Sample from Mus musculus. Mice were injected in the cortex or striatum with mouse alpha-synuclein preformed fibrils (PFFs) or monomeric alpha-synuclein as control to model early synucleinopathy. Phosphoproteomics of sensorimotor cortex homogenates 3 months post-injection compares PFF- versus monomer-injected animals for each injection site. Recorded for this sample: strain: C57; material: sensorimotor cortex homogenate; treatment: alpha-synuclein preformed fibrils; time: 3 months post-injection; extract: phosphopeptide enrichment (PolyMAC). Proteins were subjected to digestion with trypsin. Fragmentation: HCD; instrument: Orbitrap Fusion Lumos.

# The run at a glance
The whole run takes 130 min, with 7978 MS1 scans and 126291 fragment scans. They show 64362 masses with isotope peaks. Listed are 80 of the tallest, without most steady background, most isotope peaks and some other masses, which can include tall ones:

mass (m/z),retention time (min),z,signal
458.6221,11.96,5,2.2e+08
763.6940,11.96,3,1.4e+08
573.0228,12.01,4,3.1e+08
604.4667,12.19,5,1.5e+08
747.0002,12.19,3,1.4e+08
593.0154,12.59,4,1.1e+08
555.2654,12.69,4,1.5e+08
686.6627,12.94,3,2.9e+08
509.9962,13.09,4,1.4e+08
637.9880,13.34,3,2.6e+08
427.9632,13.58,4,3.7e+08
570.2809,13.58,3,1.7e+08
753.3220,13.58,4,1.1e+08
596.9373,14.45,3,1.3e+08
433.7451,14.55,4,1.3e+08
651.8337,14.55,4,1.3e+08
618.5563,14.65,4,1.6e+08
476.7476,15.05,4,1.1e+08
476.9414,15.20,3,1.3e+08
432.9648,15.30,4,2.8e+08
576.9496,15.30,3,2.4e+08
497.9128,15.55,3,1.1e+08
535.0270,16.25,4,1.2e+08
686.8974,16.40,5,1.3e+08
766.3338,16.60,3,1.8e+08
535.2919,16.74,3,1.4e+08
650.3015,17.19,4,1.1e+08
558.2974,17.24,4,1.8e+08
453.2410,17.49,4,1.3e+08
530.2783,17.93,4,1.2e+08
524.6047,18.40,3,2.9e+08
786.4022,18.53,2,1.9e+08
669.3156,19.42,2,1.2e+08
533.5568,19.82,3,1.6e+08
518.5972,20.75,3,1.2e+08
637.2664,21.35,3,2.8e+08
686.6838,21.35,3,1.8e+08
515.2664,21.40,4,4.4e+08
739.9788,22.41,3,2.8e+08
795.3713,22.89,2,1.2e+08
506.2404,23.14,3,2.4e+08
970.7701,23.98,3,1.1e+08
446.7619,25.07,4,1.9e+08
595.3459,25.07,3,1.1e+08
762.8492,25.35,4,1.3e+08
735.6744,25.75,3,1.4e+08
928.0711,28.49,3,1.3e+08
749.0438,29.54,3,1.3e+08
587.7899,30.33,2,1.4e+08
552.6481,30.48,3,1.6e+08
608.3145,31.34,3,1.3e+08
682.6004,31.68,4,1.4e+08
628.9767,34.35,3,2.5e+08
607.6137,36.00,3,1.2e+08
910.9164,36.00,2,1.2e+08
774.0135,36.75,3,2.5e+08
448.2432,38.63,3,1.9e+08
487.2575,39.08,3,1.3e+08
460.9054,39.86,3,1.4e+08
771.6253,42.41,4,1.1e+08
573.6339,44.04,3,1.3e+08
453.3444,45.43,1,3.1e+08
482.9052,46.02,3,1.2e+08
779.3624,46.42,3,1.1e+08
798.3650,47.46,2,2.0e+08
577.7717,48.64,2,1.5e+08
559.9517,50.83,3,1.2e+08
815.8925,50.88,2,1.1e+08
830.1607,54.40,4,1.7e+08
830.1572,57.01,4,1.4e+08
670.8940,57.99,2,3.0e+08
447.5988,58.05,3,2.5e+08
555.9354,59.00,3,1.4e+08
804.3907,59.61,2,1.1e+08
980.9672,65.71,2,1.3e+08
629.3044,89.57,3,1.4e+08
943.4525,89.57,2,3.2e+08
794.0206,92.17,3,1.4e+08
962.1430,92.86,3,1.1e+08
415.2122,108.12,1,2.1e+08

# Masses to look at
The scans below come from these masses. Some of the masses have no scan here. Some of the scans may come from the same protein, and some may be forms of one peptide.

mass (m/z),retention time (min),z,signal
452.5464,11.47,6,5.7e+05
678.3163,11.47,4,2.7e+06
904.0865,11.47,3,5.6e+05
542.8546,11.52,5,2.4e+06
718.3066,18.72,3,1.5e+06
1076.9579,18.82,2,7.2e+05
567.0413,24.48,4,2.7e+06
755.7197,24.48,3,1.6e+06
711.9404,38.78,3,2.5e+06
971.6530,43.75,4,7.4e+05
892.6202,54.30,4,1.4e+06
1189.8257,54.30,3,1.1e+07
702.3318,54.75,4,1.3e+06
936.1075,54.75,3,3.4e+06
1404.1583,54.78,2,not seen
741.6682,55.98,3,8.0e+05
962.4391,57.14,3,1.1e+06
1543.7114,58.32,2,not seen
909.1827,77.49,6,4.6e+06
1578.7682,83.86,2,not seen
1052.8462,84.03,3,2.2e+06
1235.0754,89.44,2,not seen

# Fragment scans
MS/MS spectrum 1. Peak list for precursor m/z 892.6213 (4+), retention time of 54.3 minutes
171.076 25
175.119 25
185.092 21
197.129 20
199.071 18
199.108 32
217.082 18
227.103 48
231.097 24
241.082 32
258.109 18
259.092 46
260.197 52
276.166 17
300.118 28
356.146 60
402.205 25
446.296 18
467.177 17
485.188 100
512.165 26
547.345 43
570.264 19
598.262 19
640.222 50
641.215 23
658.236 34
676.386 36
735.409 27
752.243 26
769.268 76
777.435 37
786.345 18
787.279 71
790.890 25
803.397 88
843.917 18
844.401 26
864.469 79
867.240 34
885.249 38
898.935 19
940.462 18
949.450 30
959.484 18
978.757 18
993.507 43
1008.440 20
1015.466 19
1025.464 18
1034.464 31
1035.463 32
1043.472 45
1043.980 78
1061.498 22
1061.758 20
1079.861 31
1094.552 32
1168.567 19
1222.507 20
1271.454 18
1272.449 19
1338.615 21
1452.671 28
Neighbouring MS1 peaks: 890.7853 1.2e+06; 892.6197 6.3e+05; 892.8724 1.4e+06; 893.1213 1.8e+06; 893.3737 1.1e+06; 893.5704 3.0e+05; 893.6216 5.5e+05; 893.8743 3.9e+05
Possible peptides:
1) ESES[Phospho]DQEPEEEIGMTSEKNDETESTETSVLK, 0.85
2) ES[Phospho]ESDQEPEEEIGMTSEKNDETESTETSVLK, 0.10
Localization is not certain.
Protein: Ankyrin-2 (Ank2, Q8C8R3)
Assigned peaks for the first candidate: 485.188 is internal EPEE; 864.469 is y8; 1043.980 is y19 2+ 13C; 787.279 is b7-H3PO4; 356.146 is internal EPE; 260.197 is y2; 1043.472 is y19 2+; 993.507 is y9; 547.345 is y5; 885.249 is b7; 777.435 is y7; 676.386 is y6; 867.240 is b7-H2O; 658.236 is b6-H3PO4; 1094.552 is y10; 1034.464 is y19-H2O 2+; 949.450 is y17 2+; 1452.671 is y13; 790.890 is y14 2+; 1338.615 is y12; 898.935 is y16 2+; 1272.449 is b11-H3PO4 13C; 446.296 is y4; 1271.454 is b11-H3PO4; 217.082 is b2; 199.071 is b2-H2O

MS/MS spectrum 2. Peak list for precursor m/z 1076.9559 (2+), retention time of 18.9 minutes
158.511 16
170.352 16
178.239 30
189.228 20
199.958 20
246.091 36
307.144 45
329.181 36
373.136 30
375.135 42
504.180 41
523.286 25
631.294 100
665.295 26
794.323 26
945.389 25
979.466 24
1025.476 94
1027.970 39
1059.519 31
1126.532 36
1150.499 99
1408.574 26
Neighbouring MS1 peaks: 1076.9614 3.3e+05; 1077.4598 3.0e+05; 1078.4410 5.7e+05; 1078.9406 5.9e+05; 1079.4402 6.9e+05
Possible peptides:
1) MNEEIQEEPATSEDKDC[Carbamidomethyl]K, 0.90
Protein: Ankyrin-2 (Ank2, Q8C8R3)
Assigned peaks: 1150.499 is y10; 307.144 is y2; 375.135 is b3; 504.180 is b4; 246.091 is b2; 373.136 is internal NEE; 794.323 is y6; 1408.574 is y12; 665.295 is y5; 945.389 is y16-H2O 2+

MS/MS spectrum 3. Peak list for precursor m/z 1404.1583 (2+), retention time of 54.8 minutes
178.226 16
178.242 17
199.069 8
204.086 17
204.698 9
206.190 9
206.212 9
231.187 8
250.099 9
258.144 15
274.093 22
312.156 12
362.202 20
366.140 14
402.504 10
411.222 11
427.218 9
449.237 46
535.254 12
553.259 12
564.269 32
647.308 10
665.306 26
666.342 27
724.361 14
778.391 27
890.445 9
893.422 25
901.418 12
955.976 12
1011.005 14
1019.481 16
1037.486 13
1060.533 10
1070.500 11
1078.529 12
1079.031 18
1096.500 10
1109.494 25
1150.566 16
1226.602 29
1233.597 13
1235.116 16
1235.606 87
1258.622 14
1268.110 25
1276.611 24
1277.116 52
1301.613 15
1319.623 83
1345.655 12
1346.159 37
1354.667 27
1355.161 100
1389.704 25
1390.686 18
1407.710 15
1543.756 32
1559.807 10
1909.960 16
Possible peptides:
1) VGTPTDIHSEKELPIT[Phospho]N[Deamidated]DITDSSQK isolated at M+1, 0.90
Protein: Ankyrin-2 (Ank2, Q8C8R3)
Assigned peaks: 1355.161 is p-H3PO4 2+ 13C; 449.237 is y4; 1543.756 is y14-H3PO4; 564.269 is y5; 778.391 is y7; 1354.667 is p-H3PO4 2+; 666.342 is b7-H2O; 665.306 is y6; 893.422 is y8; 1389.704 is b13-H2O; 1276.611 is b12-H2O; 362.202 is y3; 1390.686 is b13-NH3; 1019.481 is b10-H2O; 1301.613 is y12-H3PO4; 258.144 is b3; 1407.710 is b13; 1037.486 is b10; 553.259 is b6-H2O; 890.445 is b9-H2O; 427.218 is internal PTDI

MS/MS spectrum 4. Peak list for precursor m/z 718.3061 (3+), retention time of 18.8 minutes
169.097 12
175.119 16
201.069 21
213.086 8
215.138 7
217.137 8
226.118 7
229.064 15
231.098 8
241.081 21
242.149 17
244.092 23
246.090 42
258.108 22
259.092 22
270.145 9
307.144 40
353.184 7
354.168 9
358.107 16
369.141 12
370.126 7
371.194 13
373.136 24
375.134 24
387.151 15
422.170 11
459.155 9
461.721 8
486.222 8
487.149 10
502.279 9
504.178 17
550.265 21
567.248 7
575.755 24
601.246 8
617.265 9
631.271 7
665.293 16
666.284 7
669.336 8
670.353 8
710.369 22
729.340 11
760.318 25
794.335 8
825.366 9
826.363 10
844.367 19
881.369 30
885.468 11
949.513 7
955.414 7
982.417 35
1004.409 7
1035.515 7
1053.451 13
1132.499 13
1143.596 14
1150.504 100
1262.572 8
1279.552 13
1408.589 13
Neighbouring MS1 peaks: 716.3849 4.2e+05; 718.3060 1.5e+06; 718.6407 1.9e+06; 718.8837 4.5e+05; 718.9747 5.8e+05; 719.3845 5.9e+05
Same neutral mass as scan 2, in a different charge state and at about the same time. Shared peaks include scan 2's b2, b3, b4, y2, y5, y6, y10 and y12.
Possible peptides:
1) MNEEIQEEPATSEDKDC[Carbamidomethyl]K, 0.99
Protein: Ankyrin-2 (Ank2, Q8C8R3)
Assigned peaks: 1150.504 is y10; 246.090 is b2; 307.144 is y2; 982.417 is y8; 881.369 is y7; 760.318 is y13-NH3 2+; 373.136 is internal NEE; 375.134 is b3; 575.755 is y10 2+; 244.092 is internal NE; 258.108 is internal QE; 259.092 is internal EE; 241.081 is internal EE-H2O; 550.265 is y4; 242.149 is internal IQ; 504.178 is b4; 665.293 is y5; 358.107 is b3-NH3; 387.151 is internal QEE; 229.064 is b2-NH3; 1408.589 is y12; 1279.552 is y11; 1132.499 is y10-H2O; 1053.451 is y9; 371.194 is internal EIQ; 169.097 is internal PA; 369.141 is internal QEE-H2O; 422.170 is y3; 487.149 is b4-NH3; 270.145 is internal PAT; 617.265 is b5; 825.366 is y14 2+; 601.246 is internal PATSED; 486.222 is internal NEEI; 231.098 is internal EE-CO; 794.335 is y6; 353.184 is internal EIQ-H2O; 567.248 is y10-NH3 2+; 631.271 is y11-H2O 2+

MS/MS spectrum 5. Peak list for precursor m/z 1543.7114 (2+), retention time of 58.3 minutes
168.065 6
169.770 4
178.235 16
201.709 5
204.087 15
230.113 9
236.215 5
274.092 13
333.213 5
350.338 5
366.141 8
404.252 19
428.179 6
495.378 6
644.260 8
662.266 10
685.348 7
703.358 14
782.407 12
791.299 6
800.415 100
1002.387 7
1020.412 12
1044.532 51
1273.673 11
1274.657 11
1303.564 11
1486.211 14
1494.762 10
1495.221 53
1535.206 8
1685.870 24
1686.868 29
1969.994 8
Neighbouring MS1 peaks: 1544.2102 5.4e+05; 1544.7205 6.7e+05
Possible peptides:
1) TQSESETQESLT[Phospho]PSEVTKPFPPSDASVK, 0.65
2) TQSESETQES[Phospho]LTPSEVTKPFPPSDASVK, 0.20
Localization is not certain.
Protein: Ankyrin-2 (Ank2, Q8C8R3)
Assigned peaks for the first candidate: 800.415 is y8; 1044.532 is y10; 1686.868 is y16 13C; 1685.870 is y16; 404.252 is y4; 703.358 is y7; 782.407 is y8-H2O; 1020.412 is b9; 1273.673 is y12; 1303.564 is b12-H3PO4; 662.266 is b6; 230.113 is b2; 1535.206 is p-NH3 2+; 644.260 is b6-H2O; 685.348 is y7-H2O; 1002.387 is b9-H2O; 428.179 is b4-H2O; 333.213 is y3

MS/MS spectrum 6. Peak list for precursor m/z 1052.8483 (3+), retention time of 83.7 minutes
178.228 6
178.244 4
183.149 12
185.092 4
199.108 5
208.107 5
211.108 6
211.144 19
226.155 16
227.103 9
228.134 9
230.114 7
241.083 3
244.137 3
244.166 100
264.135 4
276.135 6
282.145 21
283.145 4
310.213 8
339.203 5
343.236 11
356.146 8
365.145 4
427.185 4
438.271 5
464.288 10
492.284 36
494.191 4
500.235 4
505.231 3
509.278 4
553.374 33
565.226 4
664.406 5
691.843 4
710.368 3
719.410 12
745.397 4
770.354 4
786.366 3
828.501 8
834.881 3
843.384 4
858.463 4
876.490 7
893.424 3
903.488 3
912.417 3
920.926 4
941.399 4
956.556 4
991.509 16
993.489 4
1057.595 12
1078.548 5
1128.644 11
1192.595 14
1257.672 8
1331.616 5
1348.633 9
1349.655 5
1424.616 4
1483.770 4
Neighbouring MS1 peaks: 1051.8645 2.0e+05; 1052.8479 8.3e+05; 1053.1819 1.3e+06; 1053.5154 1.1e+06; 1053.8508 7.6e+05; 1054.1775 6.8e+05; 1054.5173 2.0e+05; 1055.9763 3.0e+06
Possible peptides:
1) VQPPSPLPSSIDSNSS[Phospho]PEEATQFQPIVPK, 0.60
2) VQPPSPLPSSIDSNS[Phospho]SPEEATQFQPIVPK, 0.15
3) VQPPSPLPSS[Phospho]IDSNSSPEEATQFQPIVPK, 0.05
4) VQPPSPLPSSIDS[Phospho]NSSPEEATQFQPIVPK, 0.05
Localization is not certain.
Protein: Ankyrin-2 (Ank2, Q8C8R3)
Assigned peaks for the first candidate: 244.166 is y2; 492.284 is internal PPSPL; 553.374 is y5; 282.145 is internal PPS; 211.144 is internal PL; 226.155 is y2-H2O; 183.149 is internal PL-CO; 1057.595 is y9; 719.410 is b7; 343.236 is y3; 1128.644 is y10; 227.103 is internal PE; 228.134 is b2; 828.501 is y7; 1257.672 is y11; 356.146 is internal PEE; 310.213 is internal PIV; 230.114 is internal TQ; 276.135 is internal QF; 211.108 is b2-NH3; 438.271 is internal QPIV; 664.406 is y6-NH3; 1078.548 is y20-H3PO4 2+; 339.203 is internal QPI; 199.108 is internal PE-CO; 509.278 is b5; 427.185 is internal PEEA; 185.092 is internal PS; 1483.770 is y13; 264.135 is internal PPS-H2O; 500.235 is internal PSSID; 956.556 is y8; 903.488 is b9

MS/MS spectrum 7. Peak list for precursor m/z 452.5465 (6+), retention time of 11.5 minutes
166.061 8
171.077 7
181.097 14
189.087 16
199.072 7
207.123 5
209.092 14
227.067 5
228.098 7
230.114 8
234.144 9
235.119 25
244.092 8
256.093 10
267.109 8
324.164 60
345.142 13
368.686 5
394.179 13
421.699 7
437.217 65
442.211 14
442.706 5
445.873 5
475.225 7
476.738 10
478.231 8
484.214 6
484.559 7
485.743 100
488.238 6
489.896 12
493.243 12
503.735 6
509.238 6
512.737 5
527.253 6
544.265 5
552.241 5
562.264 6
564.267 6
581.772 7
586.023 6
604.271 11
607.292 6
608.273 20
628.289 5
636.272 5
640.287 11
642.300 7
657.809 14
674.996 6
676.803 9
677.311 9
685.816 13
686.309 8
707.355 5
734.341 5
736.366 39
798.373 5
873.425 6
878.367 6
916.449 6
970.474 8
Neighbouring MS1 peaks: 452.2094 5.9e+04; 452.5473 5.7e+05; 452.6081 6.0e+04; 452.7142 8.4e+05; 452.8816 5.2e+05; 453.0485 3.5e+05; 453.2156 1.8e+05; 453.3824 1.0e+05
Possible peptides:
1) GSEPSTEHSQKEVTQDPHKDVC[Carbamidomethyl]SK, 0.90
Protein: Ankyrin-2 (Ank2, Q8C8R3)
Assigned peaks: 485.743 is y8 2+; 437.217 is y7 2+; 324.164 is y8 3+; 736.366 is y6; 235.119 is internal PH; 608.273 is y5; 189.087 is internal ST; 657.809 is y11 2+; 345.142 is internal TQD; 394.179 is y3; 493.243 is y4; 640.287 is b12-H2O 2+; 256.093 is b3-H2O; 476.738 is y8-H2O 2+; 234.144 is y2; 970.474 is y8; 244.092 is internal QD; 230.114 is internal TQ; 267.109 is internal EH; 171.077 is internal ST-H2O; 873.425 is y7; 674.996 is y17 3+; 607.292 is y10 2+; 207.123 is internal PH-CO; 552.241 is internal PSTEH; 368.686 is y6 2+

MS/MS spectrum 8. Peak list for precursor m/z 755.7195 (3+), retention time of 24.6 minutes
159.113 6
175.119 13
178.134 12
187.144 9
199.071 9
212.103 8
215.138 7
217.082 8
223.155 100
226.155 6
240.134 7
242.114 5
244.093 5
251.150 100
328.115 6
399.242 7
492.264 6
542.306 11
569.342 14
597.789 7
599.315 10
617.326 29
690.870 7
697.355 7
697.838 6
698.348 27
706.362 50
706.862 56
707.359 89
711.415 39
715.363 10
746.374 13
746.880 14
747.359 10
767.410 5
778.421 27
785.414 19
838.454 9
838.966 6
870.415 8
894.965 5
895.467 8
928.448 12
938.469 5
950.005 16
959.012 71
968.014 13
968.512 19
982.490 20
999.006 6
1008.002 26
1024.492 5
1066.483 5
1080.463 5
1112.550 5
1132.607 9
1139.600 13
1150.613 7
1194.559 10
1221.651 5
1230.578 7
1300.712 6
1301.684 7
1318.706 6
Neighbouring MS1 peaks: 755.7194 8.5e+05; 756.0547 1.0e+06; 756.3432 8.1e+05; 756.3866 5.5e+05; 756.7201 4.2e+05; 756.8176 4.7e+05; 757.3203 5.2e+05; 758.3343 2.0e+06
Possible peptides:
1) HLPGSPSIRT[Phospho]PEKPAPGSATGK, 0.40
2) HLPGSPS[Phospho]IRTPEKPAPGSATGK, 0.15
3) HLPGS[Phospho]PSIRTPEKPAPGSATGK, 0.05
Localization is not certain.
Protein: Ankyrin-2 (Ank2, Q8C8R3), if the peptide is right
Assigned peaks for the first candidate: 251.150 is b2; 223.155 is a2; 959.012 is y20-H3PO4 2+; 617.326 is y7; 1008.002 is y20 2+; 785.414 is y9; 1139.600 is y12; 599.315 is y7-H2O; 838.454 is y17-H3PO4 2+; 999.006 is y20-H2O 2+; 767.410 is y9-H2O; 242.114 is internal PGS

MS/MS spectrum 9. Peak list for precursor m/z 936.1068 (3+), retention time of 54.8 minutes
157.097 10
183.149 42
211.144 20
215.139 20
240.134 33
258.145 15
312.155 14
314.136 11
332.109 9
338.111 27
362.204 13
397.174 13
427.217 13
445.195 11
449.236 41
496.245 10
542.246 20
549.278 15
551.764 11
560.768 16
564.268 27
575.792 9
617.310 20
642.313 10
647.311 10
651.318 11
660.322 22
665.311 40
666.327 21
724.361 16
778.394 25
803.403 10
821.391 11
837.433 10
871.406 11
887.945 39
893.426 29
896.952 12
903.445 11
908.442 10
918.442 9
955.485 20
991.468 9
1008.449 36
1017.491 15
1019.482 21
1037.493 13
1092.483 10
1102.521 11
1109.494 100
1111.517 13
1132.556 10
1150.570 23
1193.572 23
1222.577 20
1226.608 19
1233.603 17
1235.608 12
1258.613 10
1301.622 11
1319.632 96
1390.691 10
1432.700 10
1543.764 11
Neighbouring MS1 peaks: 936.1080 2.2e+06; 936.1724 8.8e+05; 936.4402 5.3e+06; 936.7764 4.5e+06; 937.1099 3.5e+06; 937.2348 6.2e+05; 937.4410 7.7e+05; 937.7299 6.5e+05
Possible peptides:
1) VGTPTDIHSEKELPIT[Phospho]N[Deamidated]DITDSSQK, 0.90
Protein: Ankyrin-2 (Ank2, Q8C8R3)
Assigned peaks: 449.236 is y4; 665.311 is y6; 1008.449 is y9; 240.134 is b3-H2O; 893.426 is y8; 564.268 is y5; 778.394 is y7; 1019.482 is b10-H2O; 258.145 is b3; 427.217 is internal PTDI; 362.204 is y3; 1037.493 is b10; 903.445 is p-H3PO4 3+; 1301.622 is y12-H3PO4; 445.195 is internal N[Deamidated]DIT; 651.318 is y12-H3PO4 2+; 314.136 is internal PTD; 803.403 is b8-H2O; 908.442 is b9; 1390.691 is b13-NH3; 157.097 is b2

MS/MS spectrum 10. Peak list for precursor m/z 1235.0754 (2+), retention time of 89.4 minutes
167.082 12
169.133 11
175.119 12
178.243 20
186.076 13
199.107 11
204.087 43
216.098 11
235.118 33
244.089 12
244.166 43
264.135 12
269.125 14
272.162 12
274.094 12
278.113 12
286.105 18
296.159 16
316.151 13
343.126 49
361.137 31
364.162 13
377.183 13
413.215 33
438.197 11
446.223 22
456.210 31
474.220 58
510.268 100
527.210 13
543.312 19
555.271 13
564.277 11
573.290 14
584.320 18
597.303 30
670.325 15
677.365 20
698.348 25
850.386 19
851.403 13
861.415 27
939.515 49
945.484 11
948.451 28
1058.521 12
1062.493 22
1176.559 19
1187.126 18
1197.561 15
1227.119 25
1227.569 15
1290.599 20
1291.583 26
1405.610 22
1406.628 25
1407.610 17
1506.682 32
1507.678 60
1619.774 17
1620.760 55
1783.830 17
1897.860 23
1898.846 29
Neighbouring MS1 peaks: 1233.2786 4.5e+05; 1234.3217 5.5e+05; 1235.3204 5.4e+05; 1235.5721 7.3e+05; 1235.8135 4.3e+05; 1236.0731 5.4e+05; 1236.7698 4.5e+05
Possible peptides:
1) DSTGLVNYLTDDLNSYTSPHEK, 0.99
Protein: Ankyrin-2 (Ank2, Q8C8R3)
Assigned peaks: 510.268 is y4; 474.220 is b5; 343.126 is b4-H2O; 235.118 is internal PH; 413.215 is y3; 1506.682 is y13; 456.210 is b5-H2O; 361.137 is b4; 597.303 is y5; 948.451 is y8; 861.415 is y7; 698.348 is y6; 446.223 is a5; 1405.610 is y12; 1062.493 is y9; 1290.599 is y11; 850.386 is b8; 286.105 is b3-H2O; 1619.774 is y14; 573.290 is b6; 377.183 is internal VNY; 364.162 is internal PHE; 555.271 is b6-H2O; 272.162 is internal TGL; 278.113 is internal NY; 945.484 is b9-H2O

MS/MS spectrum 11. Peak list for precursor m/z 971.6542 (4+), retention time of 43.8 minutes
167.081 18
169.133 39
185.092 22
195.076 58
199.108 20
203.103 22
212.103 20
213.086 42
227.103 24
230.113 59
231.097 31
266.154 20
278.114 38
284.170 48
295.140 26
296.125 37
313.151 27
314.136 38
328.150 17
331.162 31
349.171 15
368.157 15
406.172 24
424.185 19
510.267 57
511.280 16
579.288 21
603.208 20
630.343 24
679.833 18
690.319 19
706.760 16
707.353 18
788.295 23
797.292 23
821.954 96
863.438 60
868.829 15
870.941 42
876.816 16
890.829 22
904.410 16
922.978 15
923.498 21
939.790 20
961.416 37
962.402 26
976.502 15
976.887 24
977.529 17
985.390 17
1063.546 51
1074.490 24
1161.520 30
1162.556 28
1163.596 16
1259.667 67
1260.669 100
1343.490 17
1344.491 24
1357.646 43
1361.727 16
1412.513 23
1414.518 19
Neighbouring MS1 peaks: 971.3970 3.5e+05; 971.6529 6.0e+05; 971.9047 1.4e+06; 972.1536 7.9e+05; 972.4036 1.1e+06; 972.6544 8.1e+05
Possible peptides:
1) ETTQPETC[Carbamidomethyl]DGHGC[Carbamidomethyl]ETVS[Phospho]PSNSATPVSLGVQS[Phospho]PEHK, 0.45
2) ETTQPETC[Carbamidomethyl]DGHGC[Carbamidomethyl]ET[Phospho]VSPSNSATPVSLGVQS[Phospho]PEHK, 0.10
3) ETTQPETC[Carbamidomethyl]DGHGC[Carbamidomethyl]ETVSPS[Phospho]NSATPVSLGVQS[Phospho]PEHK, 0.10
4) ETTQPETC[Carbamidomethyl]DGHGC[Carbamidomethyl]ETVSPSNSAT[Phospho]PVSLGVQS[Phospho]PEHK, 0.10
Localization is not certain.
Protein: Ankyrin-2 (Ank2, Q8C8R3), if the peptide is right
Assigned peaks for the first candidate: 1260.669 is y12-H3PO4 13C; 1259.667 is y12-H3PO4; 863.438 is y8-H3PO4; 510.267 is y4; 1063.546 is y10-H3PO4; 284.170 is y2; 1357.646 is y12; 213.086 is b2-H2O; 314.136 is b3-H2O; 961.416 is y8; 231.097 is b2; 331.162 is internal TTQ; 1161.520 is y10; 313.151 is internal TTQ-H2O; 630.343 is y12-H3PO4 2+; 1074.490 is y9; 788.295 is y6-NH3; 203.103 is a2; 579.288 is y5-H3PO4; 603.208 is internal PETC[Carbamidomethyl]D; 707.353 is y6-H3PO4; 328.150 is internal PET; 904.410 is y7; 976.502 is y9-H3PO4

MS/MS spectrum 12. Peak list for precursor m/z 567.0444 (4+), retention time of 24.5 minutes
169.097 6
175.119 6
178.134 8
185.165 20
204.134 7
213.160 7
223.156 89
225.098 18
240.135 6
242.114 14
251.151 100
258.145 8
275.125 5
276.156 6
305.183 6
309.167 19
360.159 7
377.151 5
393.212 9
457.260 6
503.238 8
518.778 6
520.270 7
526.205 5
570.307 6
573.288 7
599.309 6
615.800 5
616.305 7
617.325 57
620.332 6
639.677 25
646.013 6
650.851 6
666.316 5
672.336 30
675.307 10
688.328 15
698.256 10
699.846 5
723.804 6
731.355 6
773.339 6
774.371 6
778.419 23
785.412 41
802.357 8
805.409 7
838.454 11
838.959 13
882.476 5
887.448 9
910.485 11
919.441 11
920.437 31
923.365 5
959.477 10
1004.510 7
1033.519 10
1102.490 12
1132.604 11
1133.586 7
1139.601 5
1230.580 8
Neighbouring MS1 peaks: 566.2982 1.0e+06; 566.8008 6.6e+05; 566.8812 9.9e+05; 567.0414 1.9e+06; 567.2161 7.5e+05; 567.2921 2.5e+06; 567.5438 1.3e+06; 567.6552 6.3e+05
Possible peptides:
1) HLPGS[Phospho]PSIRTPEKPAPGSATGK, 0.30
2) HLPGSPSIRT[Phospho]PEKPAPGSATGK, 0.30
3) HLPGSPS[Phospho]IRTPEKPAPGSATGK, 0.25
Localization is not certain.
Protein: Ankyrin-2 (Ank2, Q8C8R3)
Assigned peaks for the first candidate: 251.151 is b2; 223.156 is a2; 617.325 is y7; 785.412 is y9; 672.336 is y20 3+; 309.167 is y7 2+; 242.114 is internal PGS; 838.959 is y17-NH3 2+; 838.454 is y17-H2O 2+; 910.485 is y19-H3PO4 2+; 959.477 is y19 2+; 393.212 is y9 2+; 258.145 is internal EK; 520.270 is y6; 204.134 is y2; 457.260 is y10 2+; 240.135 is internal EK-H2O; 599.309 is y7-H2O; 305.183 is y3; 570.307 is y12 2+; 169.097 is internal PA; 1139.601 is y12

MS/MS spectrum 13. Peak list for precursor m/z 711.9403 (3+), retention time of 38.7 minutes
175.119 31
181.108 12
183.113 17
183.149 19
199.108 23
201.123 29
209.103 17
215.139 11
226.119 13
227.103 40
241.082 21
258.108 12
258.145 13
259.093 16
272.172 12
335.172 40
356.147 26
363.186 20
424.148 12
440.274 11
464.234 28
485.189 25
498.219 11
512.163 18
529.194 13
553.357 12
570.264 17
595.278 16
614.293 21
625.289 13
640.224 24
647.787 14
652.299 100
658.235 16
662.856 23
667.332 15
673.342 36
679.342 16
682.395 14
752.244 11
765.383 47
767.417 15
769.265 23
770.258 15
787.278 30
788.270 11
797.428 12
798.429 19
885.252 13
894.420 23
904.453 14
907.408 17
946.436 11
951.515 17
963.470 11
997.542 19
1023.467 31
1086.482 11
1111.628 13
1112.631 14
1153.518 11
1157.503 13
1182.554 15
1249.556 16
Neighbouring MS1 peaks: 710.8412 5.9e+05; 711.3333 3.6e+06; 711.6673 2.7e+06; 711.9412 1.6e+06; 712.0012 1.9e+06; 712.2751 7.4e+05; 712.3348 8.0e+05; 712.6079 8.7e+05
Possible peptides:
1) ESES[Phospho]DQEPEEEIGMTSEK, 0.55
2) ES[Phospho]ESDQEPEEEIGMTSEK, 0.45
Localization is not certain.
Protein: Ankyrin-2 (Ank2, Q8C8R3)
Assigned peaks for the first candidate: 652.299 is y6; 765.383 is y7; 1023.467 is y9; 787.278 is b7-H3PO4; 464.234 is y4; 356.147 is internal EPE; 485.189 is internal EPEE; 894.420 is y8; 363.186 is y3; 658.235 is b6-H3PO4; 1249.556 is y11; 595.278 is y5; 258.145 is y2-H2O; 625.289 is y11 2+; 885.252 is b7

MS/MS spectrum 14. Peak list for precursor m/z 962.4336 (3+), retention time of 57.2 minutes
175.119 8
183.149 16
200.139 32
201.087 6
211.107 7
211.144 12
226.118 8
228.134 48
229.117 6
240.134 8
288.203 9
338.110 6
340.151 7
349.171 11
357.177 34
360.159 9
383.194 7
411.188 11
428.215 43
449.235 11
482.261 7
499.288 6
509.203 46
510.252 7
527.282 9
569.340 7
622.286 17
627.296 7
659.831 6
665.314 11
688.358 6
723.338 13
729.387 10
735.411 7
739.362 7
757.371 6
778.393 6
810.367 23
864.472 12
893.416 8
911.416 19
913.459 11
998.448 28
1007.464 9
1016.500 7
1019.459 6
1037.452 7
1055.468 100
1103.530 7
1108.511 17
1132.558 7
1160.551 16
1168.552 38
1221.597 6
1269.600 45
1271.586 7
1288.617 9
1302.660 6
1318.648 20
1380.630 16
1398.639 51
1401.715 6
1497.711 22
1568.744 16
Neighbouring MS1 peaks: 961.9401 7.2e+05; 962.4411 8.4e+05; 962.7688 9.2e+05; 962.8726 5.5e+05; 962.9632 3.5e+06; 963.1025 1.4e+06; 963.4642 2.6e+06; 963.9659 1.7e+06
Relative to scan 9, this peptide measures about 78.98 Da heavier. Shared peaks include scan 9's y4, y6, y7 and y8.
Possible peptides:
1) VGT[Phospho]PTDIHS[Phospho]EKELPITNDITDSSQK, 0.60
2) VGT[Phospho]PT[Phospho]DIHSEKELPITNDITDSSQK, 0.25
Localization is not certain.
Protein: Ankyrin-2 (Ank2, Q8C8R3)
Assigned peaks for the first candidate: 1318.648 is y12; 1108.511 is y10; 665.314 is y6; 449.235 is y4; 1007.464 is y9; 240.134 is b3-H3PO4; 893.416 is y8; 659.831 is y12 2+; 1221.597 is y11; 778.393 is y7; 338.110 is b3
Apparently also in the isolation window: NLEAVETLGSTSTIC[Carbamidomethyl]SDK/2 at m/z 962.96, with 228.134 is b2; 349.171 is y3; 357.177 is b3; 428.215 is b4; 509.203 is y4; 527.282 is b5; 622.286 is y5; 723.338 is y6; 757.371 is b7; 810.367 is y7; 911.416 is y8; 998.448 is y9; 1055.468 is y10; 1168.552 is y11; 1269.600 is y12; 1398.639 is y13; 1497.711 is y14; 1568.744 is y15

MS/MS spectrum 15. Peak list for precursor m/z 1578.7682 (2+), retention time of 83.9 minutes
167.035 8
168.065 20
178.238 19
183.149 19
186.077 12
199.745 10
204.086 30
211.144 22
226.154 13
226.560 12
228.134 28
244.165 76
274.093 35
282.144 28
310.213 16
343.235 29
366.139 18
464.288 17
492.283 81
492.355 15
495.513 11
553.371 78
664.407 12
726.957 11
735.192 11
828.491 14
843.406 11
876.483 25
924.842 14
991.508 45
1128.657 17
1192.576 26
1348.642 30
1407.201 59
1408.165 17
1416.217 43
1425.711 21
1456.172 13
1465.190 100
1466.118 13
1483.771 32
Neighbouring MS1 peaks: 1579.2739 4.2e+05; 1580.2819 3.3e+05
Possible peptides:
1) VQPPSPLPSSIDSNSS[Phospho]PEEATQFQPIVPK, 0.50
2) VQPPS[Phospho]PLPSSIDSNSSPEEATQFQPIVPK, 0.10
3) VQPPSPLPSSIDSNS[Phospho]SPEEATQFQPIVPK, 0.10
4) VQPPSPLPSSIDS[Phospho]NSSPEEATQFQPIVPK, 0.05
Localization is not certain.
Protein: Ankyrin-2 (Ank2, Q8C8R3), if the peptide is right
Assigned peaks for the first candidate: 1465.190 is y27 2+; 492.283 is internal PPSPL; 553.371 is y5; 244.165 is y2; 1416.217 is y27-H3PO4 2+; 1483.771 is y13; 343.235 is y3; 228.134 is b2; 282.144 is internal PPS; 211.144 is internal PL; 183.149 is internal PL-CO; 1128.657 is y10; 1408.165 is y26-NH3 2+; 310.213 is internal PIV; 828.491 is y7; 226.154 is y2-H2O; 1456.172 is y27-H2O 2+; 664.407 is y6-NH3

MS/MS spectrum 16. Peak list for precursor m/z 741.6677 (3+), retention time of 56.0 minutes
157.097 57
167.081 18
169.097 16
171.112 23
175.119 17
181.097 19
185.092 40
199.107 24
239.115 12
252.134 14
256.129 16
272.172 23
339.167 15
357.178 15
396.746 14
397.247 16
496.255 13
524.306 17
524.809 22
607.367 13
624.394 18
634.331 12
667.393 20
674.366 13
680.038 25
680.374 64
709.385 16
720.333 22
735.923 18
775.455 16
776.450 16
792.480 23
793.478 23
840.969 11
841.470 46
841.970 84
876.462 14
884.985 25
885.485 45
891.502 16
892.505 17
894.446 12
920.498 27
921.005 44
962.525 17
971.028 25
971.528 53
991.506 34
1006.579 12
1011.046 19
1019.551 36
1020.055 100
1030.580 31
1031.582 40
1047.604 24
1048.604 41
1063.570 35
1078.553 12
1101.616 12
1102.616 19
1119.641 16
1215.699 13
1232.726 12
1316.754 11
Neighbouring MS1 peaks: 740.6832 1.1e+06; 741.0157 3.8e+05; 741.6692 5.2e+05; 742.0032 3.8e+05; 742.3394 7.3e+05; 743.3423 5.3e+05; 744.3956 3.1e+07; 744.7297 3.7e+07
Possible peptides:
1) HEGLAET[Phospho]PETSPESLSFSPK, 0.55
Protein: Ankyrin-2 (Ank2, Q8C8R3), if the peptide is right
Assigned peaks: 157.097 is y3-H2O 2+; 991.506 is y9; 720.333 is b7-H3PO4; 876.462 is y8-H2O; 496.255 is y9 2+; 894.446 is y8; 239.115 is a2; 1078.553 is y10

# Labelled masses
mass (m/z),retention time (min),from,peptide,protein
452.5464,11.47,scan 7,GSEPSTEHSQKEVTQDPHKDVC[Carbamidomethyl]SK,Ank2
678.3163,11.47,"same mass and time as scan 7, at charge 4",GSEPSTEHSQKEVTQDPHKDVC[Carbamidomethyl]SK,Ank2
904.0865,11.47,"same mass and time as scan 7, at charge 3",GSEPSTEHSQKEVTQDPHKDVC[Carbamidomethyl]SK,Ank2
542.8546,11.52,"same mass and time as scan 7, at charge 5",GSEPSTEHSQKEVTQDPHKDVC[Carbamidomethyl]SK,Ank2
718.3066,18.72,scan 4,MNEEIQEEPATSEDKDC[Carbamidomethyl]K,Ank2
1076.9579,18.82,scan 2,MNEEIQEEPATSEDKDC[Carbamidomethyl]K,Ank2
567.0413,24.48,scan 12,HLPGS[Phospho]PSIRTPEKPAPGSATGK (site uncertain),Ank2
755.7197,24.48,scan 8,HLPGSPSIRT[Phospho]PEKPAPGSATGK (only a guess),"Ank2, if the peptide is right"
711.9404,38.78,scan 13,ESES[Phospho]DQEPEEEIGMTSEK (site uncertain),Ank2
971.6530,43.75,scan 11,ETTQPETC[Carbamidomethyl]DGHGC[Carbamidomethyl]ETVS[Phospho]PSNSATPVSLGVQS[Phospho]PEHK (only a guess),"Ank2, if the peptide is right"
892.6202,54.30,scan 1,ESES[Phospho]DQEPEEEIGMTSEKNDETESTETSVLK (site uncertain),Ank2
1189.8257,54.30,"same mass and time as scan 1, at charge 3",ESES[Phospho]DQEPEEEIGMTSEKNDETESTETSVLK (site uncertain),Ank2
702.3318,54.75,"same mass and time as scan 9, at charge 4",VGTPTDIHSEKELPIT[Phospho]N[Deamidated]DITDSSQK,Ank2
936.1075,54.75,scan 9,VGTPTDIHSEKELPIT[Phospho]N[Deamidated]DITDSSQK,Ank2
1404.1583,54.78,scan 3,VGTPTDIHSEKELPIT[Phospho]N[Deamidated]DITDSSQK isolated at M+1,Ank2
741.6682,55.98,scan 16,HEGLAET[Phospho]PETSPESLSFSPK (uncertain),"Ank2, if the peptide is right"
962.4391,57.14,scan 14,VGT[Phospho]PTDIHS[Phospho]EKELPITNDITDSSQK (site uncertain),Ank2
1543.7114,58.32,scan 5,TQSESETQESLT[Phospho]PSEVTKPFPPSDASVK (site uncertain),Ank2
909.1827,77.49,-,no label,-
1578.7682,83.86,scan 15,VQPPSPLPSSIDSNSS[Phospho]PEEATQFQPIVPK (uncertain),"Ank2, if the peptide is right"
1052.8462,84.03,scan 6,VQPPSPLPSSIDSNSS[Phospho]PEEATQFQPIVPK (site uncertain),Ank2
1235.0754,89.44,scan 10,DSTGLVNYLTDDLNSYTSPHEK,Ank2

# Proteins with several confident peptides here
- Scans 1, 2, 3, 4, 5, 6, 7, 9, 10, 12, 13 and 14: 9 peptides of Ankyrin-2 (Ank2, Q8C8R3). These scans cover residues 1425-1455, 1598-1619, 1896-1917, 2230-2254, 2262-2285, 2322-2349, 2649-2677 and 2683-2700 of its 3898 residues. Scans 8, 11, 15 and 16 may belong here too.